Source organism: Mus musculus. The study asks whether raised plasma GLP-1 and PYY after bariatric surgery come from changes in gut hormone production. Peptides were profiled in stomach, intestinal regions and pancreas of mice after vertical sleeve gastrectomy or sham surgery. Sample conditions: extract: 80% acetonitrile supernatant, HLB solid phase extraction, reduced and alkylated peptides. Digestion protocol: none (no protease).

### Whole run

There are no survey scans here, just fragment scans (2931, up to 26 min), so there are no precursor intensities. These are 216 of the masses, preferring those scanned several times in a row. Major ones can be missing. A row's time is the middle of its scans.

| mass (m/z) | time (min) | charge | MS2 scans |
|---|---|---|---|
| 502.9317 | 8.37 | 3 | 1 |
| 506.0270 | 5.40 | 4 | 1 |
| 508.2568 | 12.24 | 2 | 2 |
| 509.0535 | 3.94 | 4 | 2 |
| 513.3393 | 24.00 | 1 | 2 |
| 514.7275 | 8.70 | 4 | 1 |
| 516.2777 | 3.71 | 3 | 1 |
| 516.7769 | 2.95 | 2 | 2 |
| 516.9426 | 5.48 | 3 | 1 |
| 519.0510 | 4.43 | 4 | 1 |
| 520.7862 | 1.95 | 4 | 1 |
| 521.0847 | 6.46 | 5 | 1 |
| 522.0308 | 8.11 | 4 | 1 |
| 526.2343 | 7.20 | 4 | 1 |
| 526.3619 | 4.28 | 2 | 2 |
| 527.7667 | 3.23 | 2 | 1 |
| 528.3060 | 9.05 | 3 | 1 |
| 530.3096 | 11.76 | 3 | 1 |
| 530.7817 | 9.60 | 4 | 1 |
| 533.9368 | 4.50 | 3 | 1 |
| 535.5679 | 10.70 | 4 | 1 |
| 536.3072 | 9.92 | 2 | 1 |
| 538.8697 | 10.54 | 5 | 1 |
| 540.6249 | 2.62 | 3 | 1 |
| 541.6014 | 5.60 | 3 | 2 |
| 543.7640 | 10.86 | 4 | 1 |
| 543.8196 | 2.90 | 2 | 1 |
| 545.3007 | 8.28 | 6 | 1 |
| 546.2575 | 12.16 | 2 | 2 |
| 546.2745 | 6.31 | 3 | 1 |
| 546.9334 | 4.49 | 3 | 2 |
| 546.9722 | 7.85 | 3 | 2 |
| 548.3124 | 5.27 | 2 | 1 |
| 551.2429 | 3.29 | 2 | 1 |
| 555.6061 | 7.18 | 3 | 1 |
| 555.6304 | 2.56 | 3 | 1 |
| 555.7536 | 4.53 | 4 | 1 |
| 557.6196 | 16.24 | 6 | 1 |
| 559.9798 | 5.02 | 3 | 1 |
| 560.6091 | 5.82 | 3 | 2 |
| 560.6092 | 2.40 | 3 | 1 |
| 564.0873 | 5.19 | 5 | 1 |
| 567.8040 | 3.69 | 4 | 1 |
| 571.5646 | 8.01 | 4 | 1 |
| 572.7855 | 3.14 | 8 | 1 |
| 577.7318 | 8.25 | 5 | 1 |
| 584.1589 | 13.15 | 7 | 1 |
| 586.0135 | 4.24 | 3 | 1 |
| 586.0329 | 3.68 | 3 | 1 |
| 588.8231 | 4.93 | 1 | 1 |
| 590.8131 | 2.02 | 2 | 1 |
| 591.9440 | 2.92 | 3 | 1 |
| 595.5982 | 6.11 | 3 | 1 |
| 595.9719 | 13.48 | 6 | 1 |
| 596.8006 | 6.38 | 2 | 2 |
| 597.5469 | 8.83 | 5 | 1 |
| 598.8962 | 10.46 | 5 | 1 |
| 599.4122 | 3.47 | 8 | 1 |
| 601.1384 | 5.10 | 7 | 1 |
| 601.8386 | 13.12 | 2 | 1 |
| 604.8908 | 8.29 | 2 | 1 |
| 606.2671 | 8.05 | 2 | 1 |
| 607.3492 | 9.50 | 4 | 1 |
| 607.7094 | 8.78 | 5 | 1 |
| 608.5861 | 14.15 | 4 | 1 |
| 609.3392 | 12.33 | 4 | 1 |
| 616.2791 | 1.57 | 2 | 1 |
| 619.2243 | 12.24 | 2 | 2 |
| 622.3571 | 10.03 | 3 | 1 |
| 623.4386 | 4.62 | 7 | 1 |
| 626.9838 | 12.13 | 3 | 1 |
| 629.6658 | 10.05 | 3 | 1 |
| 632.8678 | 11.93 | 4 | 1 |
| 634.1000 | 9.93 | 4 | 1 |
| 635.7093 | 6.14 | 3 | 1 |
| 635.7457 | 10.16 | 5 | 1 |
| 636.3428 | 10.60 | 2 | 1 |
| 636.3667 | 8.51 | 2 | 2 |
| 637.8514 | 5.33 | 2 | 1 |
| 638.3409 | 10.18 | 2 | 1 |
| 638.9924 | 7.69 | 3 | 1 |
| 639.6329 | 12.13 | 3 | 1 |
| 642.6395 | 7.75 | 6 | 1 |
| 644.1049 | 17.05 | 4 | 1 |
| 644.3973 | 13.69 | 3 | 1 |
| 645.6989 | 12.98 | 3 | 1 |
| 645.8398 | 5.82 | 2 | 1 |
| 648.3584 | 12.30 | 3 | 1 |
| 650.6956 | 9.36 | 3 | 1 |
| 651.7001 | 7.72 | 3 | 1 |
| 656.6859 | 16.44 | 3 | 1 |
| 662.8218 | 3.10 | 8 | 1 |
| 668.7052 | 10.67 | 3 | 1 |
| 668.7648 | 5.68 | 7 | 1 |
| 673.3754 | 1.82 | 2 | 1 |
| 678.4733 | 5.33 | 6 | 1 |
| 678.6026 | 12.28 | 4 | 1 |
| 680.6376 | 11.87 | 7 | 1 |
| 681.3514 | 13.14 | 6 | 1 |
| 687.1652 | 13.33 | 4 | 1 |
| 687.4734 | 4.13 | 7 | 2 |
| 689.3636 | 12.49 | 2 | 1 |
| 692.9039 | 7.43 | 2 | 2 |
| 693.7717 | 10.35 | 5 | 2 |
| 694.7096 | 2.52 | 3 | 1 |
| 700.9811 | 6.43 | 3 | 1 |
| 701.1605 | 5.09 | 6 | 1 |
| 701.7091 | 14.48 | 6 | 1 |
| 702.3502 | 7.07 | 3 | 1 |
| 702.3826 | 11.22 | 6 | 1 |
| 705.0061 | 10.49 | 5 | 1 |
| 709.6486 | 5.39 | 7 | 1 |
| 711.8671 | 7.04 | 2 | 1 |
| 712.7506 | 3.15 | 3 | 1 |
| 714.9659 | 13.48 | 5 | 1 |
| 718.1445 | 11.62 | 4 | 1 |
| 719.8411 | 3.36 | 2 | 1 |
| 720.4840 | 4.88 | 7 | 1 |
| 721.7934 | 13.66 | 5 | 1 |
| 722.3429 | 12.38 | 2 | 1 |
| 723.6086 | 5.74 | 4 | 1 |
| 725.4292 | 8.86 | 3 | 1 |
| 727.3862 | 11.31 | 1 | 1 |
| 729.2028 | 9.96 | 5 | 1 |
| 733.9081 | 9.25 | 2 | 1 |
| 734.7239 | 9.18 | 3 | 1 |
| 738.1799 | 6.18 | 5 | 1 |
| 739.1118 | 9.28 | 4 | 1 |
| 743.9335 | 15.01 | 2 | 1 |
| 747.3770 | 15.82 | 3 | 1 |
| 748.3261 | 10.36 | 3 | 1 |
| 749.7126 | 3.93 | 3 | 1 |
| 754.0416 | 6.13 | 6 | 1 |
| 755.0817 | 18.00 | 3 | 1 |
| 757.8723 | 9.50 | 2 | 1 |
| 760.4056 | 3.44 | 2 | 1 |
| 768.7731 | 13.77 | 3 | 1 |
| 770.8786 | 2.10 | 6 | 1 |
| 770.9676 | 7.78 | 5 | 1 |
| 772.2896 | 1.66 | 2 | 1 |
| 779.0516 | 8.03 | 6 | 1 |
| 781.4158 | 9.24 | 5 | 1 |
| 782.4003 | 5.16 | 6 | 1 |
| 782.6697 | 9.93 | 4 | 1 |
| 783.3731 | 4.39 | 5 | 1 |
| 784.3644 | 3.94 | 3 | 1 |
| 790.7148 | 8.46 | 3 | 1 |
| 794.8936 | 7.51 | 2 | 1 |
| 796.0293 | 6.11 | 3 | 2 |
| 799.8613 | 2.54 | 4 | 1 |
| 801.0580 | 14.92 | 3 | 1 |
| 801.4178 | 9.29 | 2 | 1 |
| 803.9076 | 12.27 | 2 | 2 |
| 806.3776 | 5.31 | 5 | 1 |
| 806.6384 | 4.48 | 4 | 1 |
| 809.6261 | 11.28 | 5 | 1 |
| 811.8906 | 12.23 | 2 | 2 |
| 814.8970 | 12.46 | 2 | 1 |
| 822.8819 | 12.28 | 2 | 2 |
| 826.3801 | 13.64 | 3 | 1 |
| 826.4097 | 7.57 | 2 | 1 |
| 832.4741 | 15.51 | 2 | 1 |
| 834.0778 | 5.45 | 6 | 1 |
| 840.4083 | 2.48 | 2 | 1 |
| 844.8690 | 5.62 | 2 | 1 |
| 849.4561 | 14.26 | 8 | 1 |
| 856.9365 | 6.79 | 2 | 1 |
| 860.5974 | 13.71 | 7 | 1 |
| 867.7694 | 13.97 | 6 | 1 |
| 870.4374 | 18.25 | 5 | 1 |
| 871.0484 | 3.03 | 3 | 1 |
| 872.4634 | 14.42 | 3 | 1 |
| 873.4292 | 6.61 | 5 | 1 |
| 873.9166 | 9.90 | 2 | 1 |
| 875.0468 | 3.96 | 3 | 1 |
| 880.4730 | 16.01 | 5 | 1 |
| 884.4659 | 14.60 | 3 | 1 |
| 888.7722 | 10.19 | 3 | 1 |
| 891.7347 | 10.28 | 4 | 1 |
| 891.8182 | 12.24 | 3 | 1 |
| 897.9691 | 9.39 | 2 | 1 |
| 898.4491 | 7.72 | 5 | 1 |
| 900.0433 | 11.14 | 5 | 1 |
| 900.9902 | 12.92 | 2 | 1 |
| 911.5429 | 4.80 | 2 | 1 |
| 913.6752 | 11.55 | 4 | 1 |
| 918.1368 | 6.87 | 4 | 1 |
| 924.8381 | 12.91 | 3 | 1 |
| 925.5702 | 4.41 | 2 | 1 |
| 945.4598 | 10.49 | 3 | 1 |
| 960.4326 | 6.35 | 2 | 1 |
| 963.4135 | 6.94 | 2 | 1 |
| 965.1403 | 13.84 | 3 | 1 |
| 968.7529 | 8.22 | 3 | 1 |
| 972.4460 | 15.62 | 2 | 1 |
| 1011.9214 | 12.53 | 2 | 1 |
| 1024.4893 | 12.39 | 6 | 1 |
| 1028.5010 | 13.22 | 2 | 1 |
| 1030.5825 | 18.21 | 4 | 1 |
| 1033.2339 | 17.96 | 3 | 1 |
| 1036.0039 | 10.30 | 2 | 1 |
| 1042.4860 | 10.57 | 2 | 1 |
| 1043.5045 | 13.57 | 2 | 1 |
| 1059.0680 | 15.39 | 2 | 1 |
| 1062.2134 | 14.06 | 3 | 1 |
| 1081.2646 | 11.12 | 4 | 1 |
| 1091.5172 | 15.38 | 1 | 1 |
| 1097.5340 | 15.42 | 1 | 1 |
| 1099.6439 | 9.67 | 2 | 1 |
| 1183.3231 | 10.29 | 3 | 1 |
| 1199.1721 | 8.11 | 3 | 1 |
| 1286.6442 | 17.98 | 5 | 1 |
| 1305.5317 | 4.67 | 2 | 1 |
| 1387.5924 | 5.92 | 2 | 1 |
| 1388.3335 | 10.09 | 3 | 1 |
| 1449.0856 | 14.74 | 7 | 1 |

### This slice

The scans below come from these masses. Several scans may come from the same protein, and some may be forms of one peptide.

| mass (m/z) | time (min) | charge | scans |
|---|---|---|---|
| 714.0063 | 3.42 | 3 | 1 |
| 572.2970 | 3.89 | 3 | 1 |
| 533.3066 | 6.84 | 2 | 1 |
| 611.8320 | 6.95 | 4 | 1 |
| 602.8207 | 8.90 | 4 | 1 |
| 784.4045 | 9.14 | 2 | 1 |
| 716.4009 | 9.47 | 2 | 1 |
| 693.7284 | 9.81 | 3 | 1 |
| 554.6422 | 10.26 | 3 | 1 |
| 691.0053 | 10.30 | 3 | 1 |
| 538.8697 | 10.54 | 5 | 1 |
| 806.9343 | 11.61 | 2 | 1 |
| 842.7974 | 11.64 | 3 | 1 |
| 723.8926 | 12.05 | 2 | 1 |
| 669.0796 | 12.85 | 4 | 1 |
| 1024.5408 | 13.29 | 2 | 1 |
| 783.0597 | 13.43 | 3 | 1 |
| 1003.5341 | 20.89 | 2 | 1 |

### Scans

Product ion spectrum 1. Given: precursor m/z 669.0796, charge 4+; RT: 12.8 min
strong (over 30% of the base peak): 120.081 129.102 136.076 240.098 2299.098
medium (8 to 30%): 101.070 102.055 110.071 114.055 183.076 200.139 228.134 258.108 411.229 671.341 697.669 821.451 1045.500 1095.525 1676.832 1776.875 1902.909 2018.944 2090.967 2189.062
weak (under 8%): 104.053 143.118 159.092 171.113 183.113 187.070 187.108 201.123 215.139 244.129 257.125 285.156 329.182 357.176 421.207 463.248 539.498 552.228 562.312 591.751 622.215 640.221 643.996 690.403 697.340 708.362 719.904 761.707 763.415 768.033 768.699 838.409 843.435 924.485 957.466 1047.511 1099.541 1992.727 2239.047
Assignments: {"463.248": "y3", "562.312": "y4", "690.403": "y5", "821.451": "y6", "411.229": "y6^2", "1099.541": "y8", "838.409": "y12^2", "2018.944": "y15", "1045.500": "y16^2", "697.340": "y16^3", "2189.062": "y17", "114.055": "b1", "258.108": "b3", "357.176": "b4", "671.341": "y10-H2O^2", "2299.098": "y18-H2O", "183.076": "b2-H2O", "240.098": "b3-H2O", "1047.511": "b18-H2O^2", "329.182": "a4", "143.118": "internal VA-CO", "171.113": "internal VA", "187.070": "internal AD", "200.139": "internal VQ-CO", "228.134": "internal VQ", "244.129": "internal SGV", "285.156": "internal GVQ", "101.070": "imm(Q)", "102.055": "imm(E)", "104.053": "imm(M)", "120.081": "imm(F)", "136.076": "imm(Y)"}
Sequence: (+42.01)-ASGVQVADEVC(+57.02)RIFYDMKVRKC(+57.02) [99%]
Source protein: Destrin (Dstn, Q9R0P5)

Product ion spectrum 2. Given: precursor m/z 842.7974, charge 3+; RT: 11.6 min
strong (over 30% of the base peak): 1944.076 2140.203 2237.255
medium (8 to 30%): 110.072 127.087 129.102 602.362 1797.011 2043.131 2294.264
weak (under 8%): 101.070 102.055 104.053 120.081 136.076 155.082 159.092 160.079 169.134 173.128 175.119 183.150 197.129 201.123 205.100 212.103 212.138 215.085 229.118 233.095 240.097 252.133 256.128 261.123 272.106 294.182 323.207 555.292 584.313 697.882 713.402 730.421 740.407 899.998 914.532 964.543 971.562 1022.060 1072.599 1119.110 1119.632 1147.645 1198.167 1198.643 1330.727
Assignments: {"175.119": "y1", "602.362": "y6", "730.421": "y7", "914.532": "y9", "971.562": "y10", "1797.011": "y17", "1944.076": "y18", "2043.131": "y19", "2140.203": "y20", "2237.255": "y21", "2294.264": "y22", "1147.645": "y22^2", "1198.167": "y23^2", "233.095": "b2", "215.085": "b2-H2O", "272.106": "b3-H2O", "205.100": "a2", "127.087": "internal GP-CO", "155.082": "internal GP", "169.134": "internal PV-CO", "173.128": "internal TV-CO", "197.129": "internal PV", "201.123": "internal TV", "212.103": "internal NP", "252.133": "internal GPP", "256.128": "internal TGP", "261.123": "internal PY", "294.182": "internal PPV", "555.292": "internal PPVFN", "101.070": "imm(Q)", "104.053": "imm(M)", "120.081": "imm(F)", "136.076": "imm(Y)"}
Sequence: MTGPPVFNPRVPYVGALQGGLTVR [99%]
Source protein: Galectin-4 (Lgals4, Q8K419)

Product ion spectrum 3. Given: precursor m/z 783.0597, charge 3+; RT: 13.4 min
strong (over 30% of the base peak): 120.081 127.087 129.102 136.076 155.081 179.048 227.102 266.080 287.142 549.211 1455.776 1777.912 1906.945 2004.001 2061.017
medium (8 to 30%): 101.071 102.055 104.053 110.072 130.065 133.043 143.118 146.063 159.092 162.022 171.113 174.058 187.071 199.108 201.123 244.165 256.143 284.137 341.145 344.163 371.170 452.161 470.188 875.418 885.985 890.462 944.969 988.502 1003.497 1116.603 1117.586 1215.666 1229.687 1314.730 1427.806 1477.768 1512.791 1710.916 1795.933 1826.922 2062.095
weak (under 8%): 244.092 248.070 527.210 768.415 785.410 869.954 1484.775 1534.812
Assignments: {"179.048": "y1", "266.080": "y2", "452.161": "y3", "549.211": "y4", "875.418": "y7", "988.502": "y8", "1116.603": "y9", "1215.666": "y10", "1314.730": "y11", "1534.812": "y13", "1777.912": "y16", "1906.945": "y17", "2004.001": "y18", "2061.017": "y19", "174.058": "b1", "287.142": "b2", "344.163": "b3", "248.070": "y2-H2O", "944.969": "y17-H2O^2", "146.063": "a1", "127.087": "internal GP-CO", "143.118": "internal LG-CO", "155.081": "internal GP", "171.113": "internal LG", "187.071": "internal EG", "199.108": "internal PE-CO", "227.102": "internal PE", "244.092": "internal EGG", "256.143": "internal PW-CO", "284.137": "internal PW", "341.145": "internal GPEG", "371.170": "internal PWS", "470.188": "internal PEGGE", "527.210": "internal PEGGEG", "102.055": "imm(E)", "104.053": "imm(M)", "133.043": "imm(C(cam))", "136.076": "imm(Y)", "159.092": "imm(W)"}
Sequence: (+42.01)-MLGPEGGEGYVVKLRGLPWSC(+57.02) [99%]
Source protein: Heterogeneous nuclear ribonucleoprotein F (Hnrnpf, Q9Z2X1)

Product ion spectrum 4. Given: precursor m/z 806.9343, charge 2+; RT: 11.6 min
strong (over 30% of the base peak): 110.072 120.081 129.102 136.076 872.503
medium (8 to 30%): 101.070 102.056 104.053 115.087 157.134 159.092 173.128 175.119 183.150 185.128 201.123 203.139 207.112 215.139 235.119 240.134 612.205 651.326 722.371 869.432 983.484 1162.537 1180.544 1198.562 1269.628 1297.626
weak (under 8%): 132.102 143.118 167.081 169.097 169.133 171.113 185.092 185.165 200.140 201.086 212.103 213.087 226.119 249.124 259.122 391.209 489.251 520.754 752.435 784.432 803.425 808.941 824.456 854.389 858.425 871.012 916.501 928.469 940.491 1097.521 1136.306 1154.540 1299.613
Assignments: {"132.102": "y1", "203.139": "y2", "391.209": "b3", "651.326": "b5", "722.371": "b6", "869.432": "b7", "983.484": "b8", "520.754": "b9^2", "1097.521": "b10", "1198.562": "b11", "1297.626": "b12", "185.128": "y2-H2O", "1180.544": "b11-H2O", "120.081": "imm(F)", "136.076": "imm(Y)"}
Sequence: RFSPYAFNGGTVLAI [90%]
Source protein: Proteasome subunit beta type-1 (Psmb1, O09061)

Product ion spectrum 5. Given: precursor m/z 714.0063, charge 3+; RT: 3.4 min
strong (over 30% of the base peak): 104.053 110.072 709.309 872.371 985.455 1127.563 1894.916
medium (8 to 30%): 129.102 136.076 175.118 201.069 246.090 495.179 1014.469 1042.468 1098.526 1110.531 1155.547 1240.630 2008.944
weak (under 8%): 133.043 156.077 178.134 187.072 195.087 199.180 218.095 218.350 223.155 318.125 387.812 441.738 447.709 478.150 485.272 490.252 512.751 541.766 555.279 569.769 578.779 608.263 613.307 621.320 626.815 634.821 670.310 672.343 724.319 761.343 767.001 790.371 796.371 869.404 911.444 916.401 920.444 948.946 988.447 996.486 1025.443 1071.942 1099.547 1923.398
Assignments: {"175.118": "y1", "495.179": "y3", "608.263": "y4", "709.309": "y5", "872.371": "y6", "985.455": "y7", "1894.916": "y15", "2008.944": "y16", "246.090": "b2", "1042.468": "b9", "1155.547": "b10", "634.821": "b11^2", "318.125": "y2-NH3", "478.150": "y3-NH3", "1025.443": "b9-NH3", "569.769": "b10-NH3^2", "218.095": "a2", "1014.469": "a9", "195.087": "internal GH", "104.053": "imm(M)", "110.072": "imm(H)", "133.043": "imm(C(cam))", "136.076": "imm(Y)"}
Sequence: MNGTC(+57.02)RKGHLLYTLC(+57.02)C(+57.02)R [50%] or MNGTC(+57.02)RKGHLIYTLC(+57.02)C(+57.02)R [50%]
Source protein: Alpha-defensin 23 (Defa23, Q5G866) (or a close relative)

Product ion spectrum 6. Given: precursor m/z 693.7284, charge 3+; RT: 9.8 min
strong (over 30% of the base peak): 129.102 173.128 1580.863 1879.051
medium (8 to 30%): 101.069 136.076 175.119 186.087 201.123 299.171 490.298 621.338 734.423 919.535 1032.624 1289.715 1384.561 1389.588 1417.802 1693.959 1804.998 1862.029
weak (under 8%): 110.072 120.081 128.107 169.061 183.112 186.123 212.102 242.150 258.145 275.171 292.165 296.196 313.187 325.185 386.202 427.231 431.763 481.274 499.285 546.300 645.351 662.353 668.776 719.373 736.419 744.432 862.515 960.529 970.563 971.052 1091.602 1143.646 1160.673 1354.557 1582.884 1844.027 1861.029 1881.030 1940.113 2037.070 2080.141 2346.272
Assignments: {"175.119": "y1", "919.535": "y8", "1032.624": "y9", "1160.673": "y10", "1289.715": "y11", "1417.802": "y12", "1580.863": "y13", "1693.959": "y14", "1879.051": "y16", "201.123": "b2", "258.145": "b3", "386.202": "b4", "499.285": "b5", "662.353": "b6", "186.123": "y3-H2O^2", "1143.646": "y10-NH3", "1804.998": "y15-NH3", "1861.029": "y16-H2O", "1862.029": "y16-NH3", "183.112": "b2-H2O", "481.274": "b5-H2O", "173.128": "a2", "186.087": "internal GQ", "242.150": "internal QL", "292.165": "internal YK", "299.171": "internal GQL", "313.187": "internal QLA", "101.069": "imm(Q)", "136.076": "imm(Y)"}
Sequence: TVGQLYKEQLAKLM(+15.99)ATLR [99%]
Source protein: Myosin-9 (Myh9, Q8VDD5)

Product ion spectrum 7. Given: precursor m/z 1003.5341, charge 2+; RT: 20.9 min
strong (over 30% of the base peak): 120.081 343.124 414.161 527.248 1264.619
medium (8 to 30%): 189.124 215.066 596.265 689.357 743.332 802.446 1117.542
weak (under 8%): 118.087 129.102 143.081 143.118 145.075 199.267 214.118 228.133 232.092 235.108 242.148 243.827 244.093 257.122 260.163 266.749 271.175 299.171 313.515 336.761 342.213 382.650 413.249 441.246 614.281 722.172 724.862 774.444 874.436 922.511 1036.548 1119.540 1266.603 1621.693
Assignments: {"118.087": "y1", "189.124": "y2", "260.163": "y3", "215.066": "b2", "343.124": "b3", "414.161": "b4", "527.248": "b5", "614.281": "b6", "874.436": "b8", "1117.542": "b10", "1264.619": "b11", "689.357": "b12^2", "724.862": "b13^2", "242.148": "y3-H2O", "596.265": "b6-H2O", "743.332": "b7-H2O", "143.081": "internal AA", "214.118": "internal AAA", "228.133": "internal GGI", "235.108": "internal SF", "244.093": "internal DQ", "299.171": "internal LAGG", "120.081": "imm(F)"}
Sequence: (+42.01)-GDQALSFLKDFLAGGIAAAV [99%]
Source protein: ADP/ATP translocase 1 (Slc25a4, P48962)

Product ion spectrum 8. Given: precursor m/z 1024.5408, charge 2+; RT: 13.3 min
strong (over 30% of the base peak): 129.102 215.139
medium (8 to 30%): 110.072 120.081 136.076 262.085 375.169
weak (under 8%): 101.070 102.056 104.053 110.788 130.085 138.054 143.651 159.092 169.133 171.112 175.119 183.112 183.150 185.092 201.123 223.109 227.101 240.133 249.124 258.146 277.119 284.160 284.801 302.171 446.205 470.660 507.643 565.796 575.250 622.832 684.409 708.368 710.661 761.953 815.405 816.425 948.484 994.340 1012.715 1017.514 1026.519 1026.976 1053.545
Assignments: {"215.139": "y2", "302.171": "y3", "262.085": "b2", "375.169": "b3", "446.205": "b4", "575.250": "b5", "816.425": "b7", "1017.514": "b10", "565.796": "b11^2", "284.160": "y3-H2O", "171.112": "internal LG", "183.112": "internal SL-H2O", "185.092": "internal SP", "201.123": "internal SL", "240.133": "internal EK-H2O", "249.124": "internal FE-CO", "258.146": "internal EK", "277.119": "internal FE", "102.056": "imm(E)", "120.081": "imm(F)"}
Sequence: TC(+57.02)IAEKLGGSLIVAFEGSPV [90%]
Source protein: Destrin (Dstn, Q9R0P5)

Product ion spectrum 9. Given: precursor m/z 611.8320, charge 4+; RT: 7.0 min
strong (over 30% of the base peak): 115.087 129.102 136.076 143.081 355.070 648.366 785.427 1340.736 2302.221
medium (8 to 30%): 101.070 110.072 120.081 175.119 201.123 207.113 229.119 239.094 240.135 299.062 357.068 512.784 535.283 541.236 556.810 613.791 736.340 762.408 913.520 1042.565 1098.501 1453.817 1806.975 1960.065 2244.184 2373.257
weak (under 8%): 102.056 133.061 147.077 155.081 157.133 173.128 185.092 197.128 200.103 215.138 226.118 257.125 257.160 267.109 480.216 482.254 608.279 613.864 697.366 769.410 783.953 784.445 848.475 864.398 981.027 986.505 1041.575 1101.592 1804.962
Assignments: {"175.119": "y1", "535.283": "y5", "648.366": "y6", "785.427": "y7", "913.520": "y8", "1041.575": "y9", "556.810": "y10^2", "1340.736": "y12", "1453.817": "y13", "783.953": "y14^2", "1960.065": "y17", "2302.221": "y21", "2373.257": "y22", "143.081": "b2", "200.103": "b3", "257.125": "b4", "512.784": "y9-NH3^2", "115.087": "a2", "173.128": "internal LS-CO", "201.123": "internal LS", "229.119": "internal VE", "257.160": "internal QK", "267.109": "internal EH", "101.070": "imm(Q)", "102.056": "imm(E)", "110.072": "imm(H)"}
Sequence: AAGGVEHQQLLDLAQKHLSSVSR [99%]
Source protein: Cytochrome b-c1 complex subunit 1, mitochondrial (Uqcrc1, Q9CZ13)

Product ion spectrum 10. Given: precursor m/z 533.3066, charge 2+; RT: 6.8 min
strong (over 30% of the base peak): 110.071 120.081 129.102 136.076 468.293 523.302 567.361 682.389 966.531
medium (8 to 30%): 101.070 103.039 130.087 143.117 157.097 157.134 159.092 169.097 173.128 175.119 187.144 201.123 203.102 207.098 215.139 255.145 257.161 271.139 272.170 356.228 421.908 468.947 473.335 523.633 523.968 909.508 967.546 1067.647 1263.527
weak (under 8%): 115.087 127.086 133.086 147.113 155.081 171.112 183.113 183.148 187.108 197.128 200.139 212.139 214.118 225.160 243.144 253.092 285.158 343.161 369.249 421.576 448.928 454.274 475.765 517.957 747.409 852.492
Assignments: {"175.119": "y1", "272.170": "y2", "468.293": "y4", "567.361": "y5", "682.389": "y6", "852.492": "y8", "909.508": "y9", "966.531": "y10", "157.097": "b2", "214.118": "b3", "271.139": "b4", "255.145": "y2-NH3", "129.102": "a2", "243.144": "a4", "143.117": "internal GI-CO", "171.112": "internal GI", "197.128": "internal VP", "285.158": "internal GGGI", "343.161": "internal GGID"}
Sequence: VGGGIDVPVPR [99%]
Source protein: Far upstream element-binding protein 2 (Khsrp, Q3U0V1)

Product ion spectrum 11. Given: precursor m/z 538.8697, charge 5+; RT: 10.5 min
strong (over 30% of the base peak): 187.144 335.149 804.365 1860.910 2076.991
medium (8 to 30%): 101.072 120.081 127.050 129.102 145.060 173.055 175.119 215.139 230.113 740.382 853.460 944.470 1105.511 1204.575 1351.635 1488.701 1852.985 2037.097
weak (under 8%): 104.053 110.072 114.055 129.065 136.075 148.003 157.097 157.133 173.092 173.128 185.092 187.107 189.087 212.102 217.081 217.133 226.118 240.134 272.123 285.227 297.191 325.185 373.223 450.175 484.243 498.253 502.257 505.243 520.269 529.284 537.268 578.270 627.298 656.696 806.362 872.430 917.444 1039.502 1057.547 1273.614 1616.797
Assignments: {"175.119": "y1", "335.149": "y2", "450.175": "y3", "578.270": "y4", "804.365": "y6", "917.444": "y7", "1105.511": "y9", "1204.575": "y10", "1351.635": "y11", "1488.701": "y12", "1616.797": "y13", "1860.910": "y15", "2076.991": "y17", "173.055": "b2", "272.123": "b3", "217.081": "y3-NH3^2", "145.060": "a2", "101.072": "internal GA-CO", "129.065": "internal GA", "129.102": "internal VG-CO", "157.097": "internal VG", "173.092": "internal AT", "187.144": "internal TI-CO", "212.102": "internal GAT-H2O", "215.139": "internal TI", "230.113": "internal GAT", "373.223": "internal PFK", "104.053": "imm(M)", "110.072": "imm(H)", "120.081": "imm(F)"}
Sequence: GDVGATITDPFKHFVGMLPEKDC(+57.02)R [99%]
Source protein: Destrin (Dstn, Q9R0P5)

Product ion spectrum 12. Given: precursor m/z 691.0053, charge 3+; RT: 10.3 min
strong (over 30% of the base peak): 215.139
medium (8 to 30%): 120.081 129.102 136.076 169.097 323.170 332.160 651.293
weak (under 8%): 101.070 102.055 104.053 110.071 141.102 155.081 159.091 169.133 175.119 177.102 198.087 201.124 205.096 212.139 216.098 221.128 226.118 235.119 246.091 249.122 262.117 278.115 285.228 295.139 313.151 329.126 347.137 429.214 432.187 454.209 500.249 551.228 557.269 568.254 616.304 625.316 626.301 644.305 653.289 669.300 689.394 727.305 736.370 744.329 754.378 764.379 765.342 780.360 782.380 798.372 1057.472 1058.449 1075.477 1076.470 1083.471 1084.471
Assignments: {"215.139": "y2", "169.097": "b2", "332.160": "b3", "429.214": "b4", "500.249": "b5", "557.269": "b6", "644.305": "b7", "798.372": "b9", "1075.477": "b11", "626.301": "b7-H2O", "780.360": "b9-H2O", "1057.472": "b11-H2O", "1058.449": "b11-NH3", "141.102": "a2", "616.304": "a7", "155.081": "internal PG", "198.087": "internal NT-H2O", "216.098": "internal NT", "226.118": "internal PQ", "246.091": "internal MN", "278.115": "internal YN", "313.151": "internal PAGS", "323.170": "internal PPQ", "329.126": "internal MNT-H2O", "347.137": "internal MNT", "432.187": "internal PGYN", "454.209": "internal PPQM", "568.254": "internal PPQMN", "669.300": "internal PPQMNT", "101.070": "imm(Q)", "104.053": "imm(M)", "136.076": "imm(Y)", "1076.470": "b11 isotope"}
Sequence: PAYPAGSPGYNPPQMNTLPV [90%]
Source protein: Galectin-4 (Lgals4, Q8K419)

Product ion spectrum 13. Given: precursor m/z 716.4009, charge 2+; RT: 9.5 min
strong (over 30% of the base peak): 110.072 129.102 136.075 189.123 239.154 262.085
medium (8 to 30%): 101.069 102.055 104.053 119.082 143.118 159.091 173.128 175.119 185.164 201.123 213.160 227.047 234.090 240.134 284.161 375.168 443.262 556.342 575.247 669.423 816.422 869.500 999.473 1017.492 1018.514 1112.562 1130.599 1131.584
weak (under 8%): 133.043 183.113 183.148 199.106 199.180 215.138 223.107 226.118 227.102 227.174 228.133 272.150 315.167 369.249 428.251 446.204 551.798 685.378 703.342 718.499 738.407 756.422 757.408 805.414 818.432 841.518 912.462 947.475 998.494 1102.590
Relative to scan 8, this peptide measures about 616.28 Da lighter. Shared peaks include that scan's b2, b3, b4, b5, b7 and b10.
Assignments: {"189.123": "y2", "262.085": "b2", "375.168": "b3", "446.204": "b4", "575.247": "b5", "703.342": "b6", "816.422": "b7", "1017.492": "b10", "1130.599": "b11", "912.462": "b9-H2O", "999.473": "b10-H2O", "1112.562": "b11-H2O", "234.090": "a2", "1102.590": "a11", "228.133": "internal LGG", "315.167": "internal LGGS", "428.251": "internal EKLG", "102.055": "imm(E)", "133.043": "imm(C(cam))"}
Sequence: TC(+57.02)IAEKLGGSLIVA [99%]
Source protein: Destrin (Dstn, Q9R0P5)

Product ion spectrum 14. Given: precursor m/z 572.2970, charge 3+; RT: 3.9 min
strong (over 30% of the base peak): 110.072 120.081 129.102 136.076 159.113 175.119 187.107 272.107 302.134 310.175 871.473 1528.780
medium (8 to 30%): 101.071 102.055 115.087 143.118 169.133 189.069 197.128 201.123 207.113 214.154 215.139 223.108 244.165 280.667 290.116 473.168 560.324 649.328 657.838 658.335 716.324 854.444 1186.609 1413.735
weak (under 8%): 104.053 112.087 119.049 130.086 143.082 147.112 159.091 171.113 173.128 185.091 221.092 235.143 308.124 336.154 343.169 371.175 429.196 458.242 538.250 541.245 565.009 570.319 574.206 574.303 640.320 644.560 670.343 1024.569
Assignments: {"175.119": "y1", "560.324": "y4", "280.667": "y4^2", "871.473": "y7", "1186.609": "y10", "657.838": "y11^2", "1413.735": "y12", "1528.780": "y13", "187.107": "b2", "302.134": "b3", "658.335": "y5-NH3", "854.444": "y7-NH3", "649.328": "y11-NH3^2", "159.113": "a2", "169.133": "internal PV-CO", "197.128": "internal PV", "101.071": "imm(Q)", "102.055": "imm(E)", "112.087": "imm(R-NH3)"}
Sequence: SVDVQSVEPVDQRTR [99%]
Source protein: Major vault protein (Mvp, Q9EQK5)

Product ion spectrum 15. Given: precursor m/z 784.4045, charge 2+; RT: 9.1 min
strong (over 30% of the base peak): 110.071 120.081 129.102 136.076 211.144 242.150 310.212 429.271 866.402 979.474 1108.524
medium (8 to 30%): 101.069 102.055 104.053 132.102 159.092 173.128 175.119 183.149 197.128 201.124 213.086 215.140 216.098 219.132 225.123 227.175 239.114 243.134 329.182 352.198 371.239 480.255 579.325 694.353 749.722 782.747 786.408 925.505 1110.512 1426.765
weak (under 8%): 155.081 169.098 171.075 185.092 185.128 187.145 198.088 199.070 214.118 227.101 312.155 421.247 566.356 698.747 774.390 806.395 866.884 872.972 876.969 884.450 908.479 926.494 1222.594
Assignments: {"132.102": "y1", "219.132": "y2", "239.114": "b2", "352.198": "b3", "480.255": "b4", "579.325": "b5", "694.353": "b6", "866.402": "b8", "979.474": "b9", "1108.524": "b10", "201.124": "y2-H2O", "329.182": "y3-H2O", "102.055": "imm(E)", "110.071": "imm(H)"}
Sequence: THLQVDGDLELQSI [99%]
Source protein: Galectin-4 (Lgals4, Q8K419) (or a close relative)

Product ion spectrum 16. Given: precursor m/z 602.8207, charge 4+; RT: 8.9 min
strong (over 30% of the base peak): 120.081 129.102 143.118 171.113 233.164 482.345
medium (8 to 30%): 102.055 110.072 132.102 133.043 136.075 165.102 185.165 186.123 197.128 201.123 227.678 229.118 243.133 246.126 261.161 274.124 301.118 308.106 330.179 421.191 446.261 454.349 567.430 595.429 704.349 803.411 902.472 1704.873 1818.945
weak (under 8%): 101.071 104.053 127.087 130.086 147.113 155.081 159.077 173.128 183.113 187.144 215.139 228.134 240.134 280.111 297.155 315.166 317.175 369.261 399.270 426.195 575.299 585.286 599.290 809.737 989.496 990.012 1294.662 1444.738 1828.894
Assignments: {"132.102": "y1", "446.261": "y4", "575.299": "y5", "704.349": "y6", "803.411": "y7", "902.472": "y8", "1704.873": "y15", "989.496": "y17^2", "171.113": "b2", "243.133": "y2-H2O", "143.118": "a2", "315.166": "internal ADK", "421.191": "internal IFC(+57.02)", "102.055": "imm(E)", "120.081": "imm(F)", "133.043": "imm(C(cam))"}
Sequence: AVIFC(+57.02)LSADKKC(+57.02)IVVEEGKEI [90%]
Source protein: Destrin (Dstn, Q9R0P5)

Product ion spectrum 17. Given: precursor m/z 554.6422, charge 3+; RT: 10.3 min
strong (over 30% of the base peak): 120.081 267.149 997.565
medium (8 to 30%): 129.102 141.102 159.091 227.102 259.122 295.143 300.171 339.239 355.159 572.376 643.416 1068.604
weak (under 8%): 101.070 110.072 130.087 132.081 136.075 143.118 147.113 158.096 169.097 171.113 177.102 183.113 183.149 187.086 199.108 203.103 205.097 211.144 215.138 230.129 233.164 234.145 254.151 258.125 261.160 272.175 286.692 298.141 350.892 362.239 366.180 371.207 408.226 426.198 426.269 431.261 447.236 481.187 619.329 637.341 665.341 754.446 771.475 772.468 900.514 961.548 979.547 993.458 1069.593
Assignments: {"147.113": "y1", "234.145": "y2", "362.239": "y3", "572.376": "y5", "286.692": "y5^2", "643.416": "y6", "771.475": "y7", "900.514": "y8", "997.565": "y9", "1068.604": "y10", "295.143": "b2", "408.226": "b3", "665.341": "b5", "129.102": "y1-H2O", "130.087": "y1-NH3", "754.446": "y7-NH3", "979.547": "y9-H2O", "619.329": "y11-NH3^2", "267.149": "a2", "141.102": "internal AP-CO", "169.097": "internal AP", "183.149": "internal PL-CO", "199.108": "internal PE-CO", "211.144": "internal PL", "227.102": "internal PE", "230.129": "internal WA-CO", "233.164": "internal FL-CO", "258.125": "internal WA", "261.160": "internal FL", "272.175": "internal LW-CO", "298.141": "internal APE", "300.171": "internal LW", "339.239": "internal PLK", "355.159": "internal PEQ", "371.207": "internal LWA", "426.198": "internal APEQ", "426.269": "internal PLKS", "447.236": "internal FLW", "101.070": "imm(Q)", "120.081": "imm(F)", "159.091": "imm(W)"}
Sequence: FFLWAPEQAPLKSK [99%]
Source protein: Destrin (Dstn, Q9R0P5)

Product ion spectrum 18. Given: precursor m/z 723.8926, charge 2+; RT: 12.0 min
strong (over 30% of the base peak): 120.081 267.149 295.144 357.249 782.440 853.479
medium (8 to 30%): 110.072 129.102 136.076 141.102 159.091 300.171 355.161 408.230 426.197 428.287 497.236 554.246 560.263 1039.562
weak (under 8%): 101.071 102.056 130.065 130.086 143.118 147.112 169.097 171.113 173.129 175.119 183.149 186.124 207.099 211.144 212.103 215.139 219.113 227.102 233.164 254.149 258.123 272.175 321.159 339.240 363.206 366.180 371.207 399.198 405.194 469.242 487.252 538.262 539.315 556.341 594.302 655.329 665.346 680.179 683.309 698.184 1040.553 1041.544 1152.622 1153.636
Relative to scan 17, the neutral mass is about 215.13 Da lighter. The peaks in common include that scan's b2, b3, b5 and y1. Moved by the same mass: scan 17's y5 to 357.249 (y3 here), y6 to 428.287 (y4 here), y7 to 556.341 (y5 here), y9 to 782.440 (y7 here), y10 to 853.479 (y8 here).
Assignments: {"147.112": "y1", "357.249": "y3", "428.287": "y4", "556.341": "y5", "782.440": "y7", "853.479": "y8", "1039.562": "y9", "1152.622": "y10", "295.144": "b2", "408.230": "b3", "594.302": "b4", "665.346": "b5", "129.102": "y1-H2O", "130.086": "y1-NH3", "339.240": "y3-H2O", "539.315": "y5-NH3", "267.149": "a2", "141.102": "internal AP-CO", "169.097": "internal AP", "183.149": "internal PL-CO", "211.144": "internal PL", "227.102": "internal PE", "258.123": "internal WA", "272.175": "internal LW-CO", "300.171": "internal LW", "355.161": "internal PEQ", "371.207": "internal LWA", "426.197": "internal APEQ", "101.071": "imm(Q)", "102.056": "imm(E)", "120.081": "imm(F)", "159.091": "imm(W)"}
Sequence: FFLWAPEQAPLK [99%]
Source protein: Destrin (Dstn, Q9R0P5)

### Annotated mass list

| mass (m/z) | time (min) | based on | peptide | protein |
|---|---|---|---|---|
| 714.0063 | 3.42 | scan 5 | MNGTC(+57.02)RKGHLLYTLC(+57.02)C(+57.02)R (I or L uncertain) | Defa23 (or a close relative) |
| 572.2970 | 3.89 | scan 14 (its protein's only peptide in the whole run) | SVDVQSVEPVDQRTR | Mvp (rests on one peptide) |
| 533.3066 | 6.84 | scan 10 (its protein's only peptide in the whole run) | VGGGIDVPVPR | Khsrp (rests on one peptide) |
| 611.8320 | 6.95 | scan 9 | AAGGVEHQQLLDLAQKHLSSVSR | Uqcrc1 |
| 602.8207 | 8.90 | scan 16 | AVIFC(+57.02)LSADKKC(+57.02)IVVEEGKEI | Dstn |
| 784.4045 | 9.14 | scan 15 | THLQVDGDLELQSI | Lgals4 (or a close relative) |
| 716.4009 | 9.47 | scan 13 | TC(+57.02)IAEKLGGSLIVA | Dstn |
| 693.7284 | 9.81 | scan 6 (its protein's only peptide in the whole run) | TVGQLYKEQLAKLM(+15.99)ATLR | Myh9 (rests on one peptide) |
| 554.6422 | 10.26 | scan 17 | FFLWAPEQAPLKSK | Dstn |
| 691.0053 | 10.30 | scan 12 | PAYPAGSPGYNPPQMNTLPV | Lgals4 |
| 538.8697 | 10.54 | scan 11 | GDVGATITDPFKHFVGMLPEKDC(+57.02)R | Dstn |
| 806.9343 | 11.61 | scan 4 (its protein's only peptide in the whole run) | RFSPYAFNGGTVLAI | Psmb1 (rests on one peptide) |
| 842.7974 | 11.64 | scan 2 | MTGPPVFNPRVPYVGALQGGLTVR | Lgals4 |
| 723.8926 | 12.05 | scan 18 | FFLWAPEQAPLK | Dstn |
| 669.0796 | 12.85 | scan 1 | (+42.01)-ASGVQVADEVC(+57.02)RIFYDMKVRKC(+57.02) | Dstn |
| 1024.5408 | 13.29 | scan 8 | TC(+57.02)IAEKLGGSLIVAFEGSPV | Dstn |
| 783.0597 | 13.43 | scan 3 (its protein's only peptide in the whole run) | (+42.01)-MLGPEGGEGYVVKLRGLPWSC(+57.02) | Hnrnpf (rests on one peptide) |
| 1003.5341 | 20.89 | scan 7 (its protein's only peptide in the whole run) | (+42.01)-GDQALSFLKDFLAGGIAAAV | Slc25a4 (rests on one peptide) |

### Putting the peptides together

- Scans 1, 8, 11, 13, 16, 17 and 18: 7 peptides of Destrin (Dstn, Q9R0P5). These scans cover residues 2-23, 35-55, 58-81, 101-114 and 146-165 of its 165 residues.
- Scans 2, 12 and 15: 3 peptides of Galectin-4 (Lgals4, Q8K419). These scans cover residues 134-147 and 166-209 of its 326 residues. 1 of the peptides could also come from a close relative.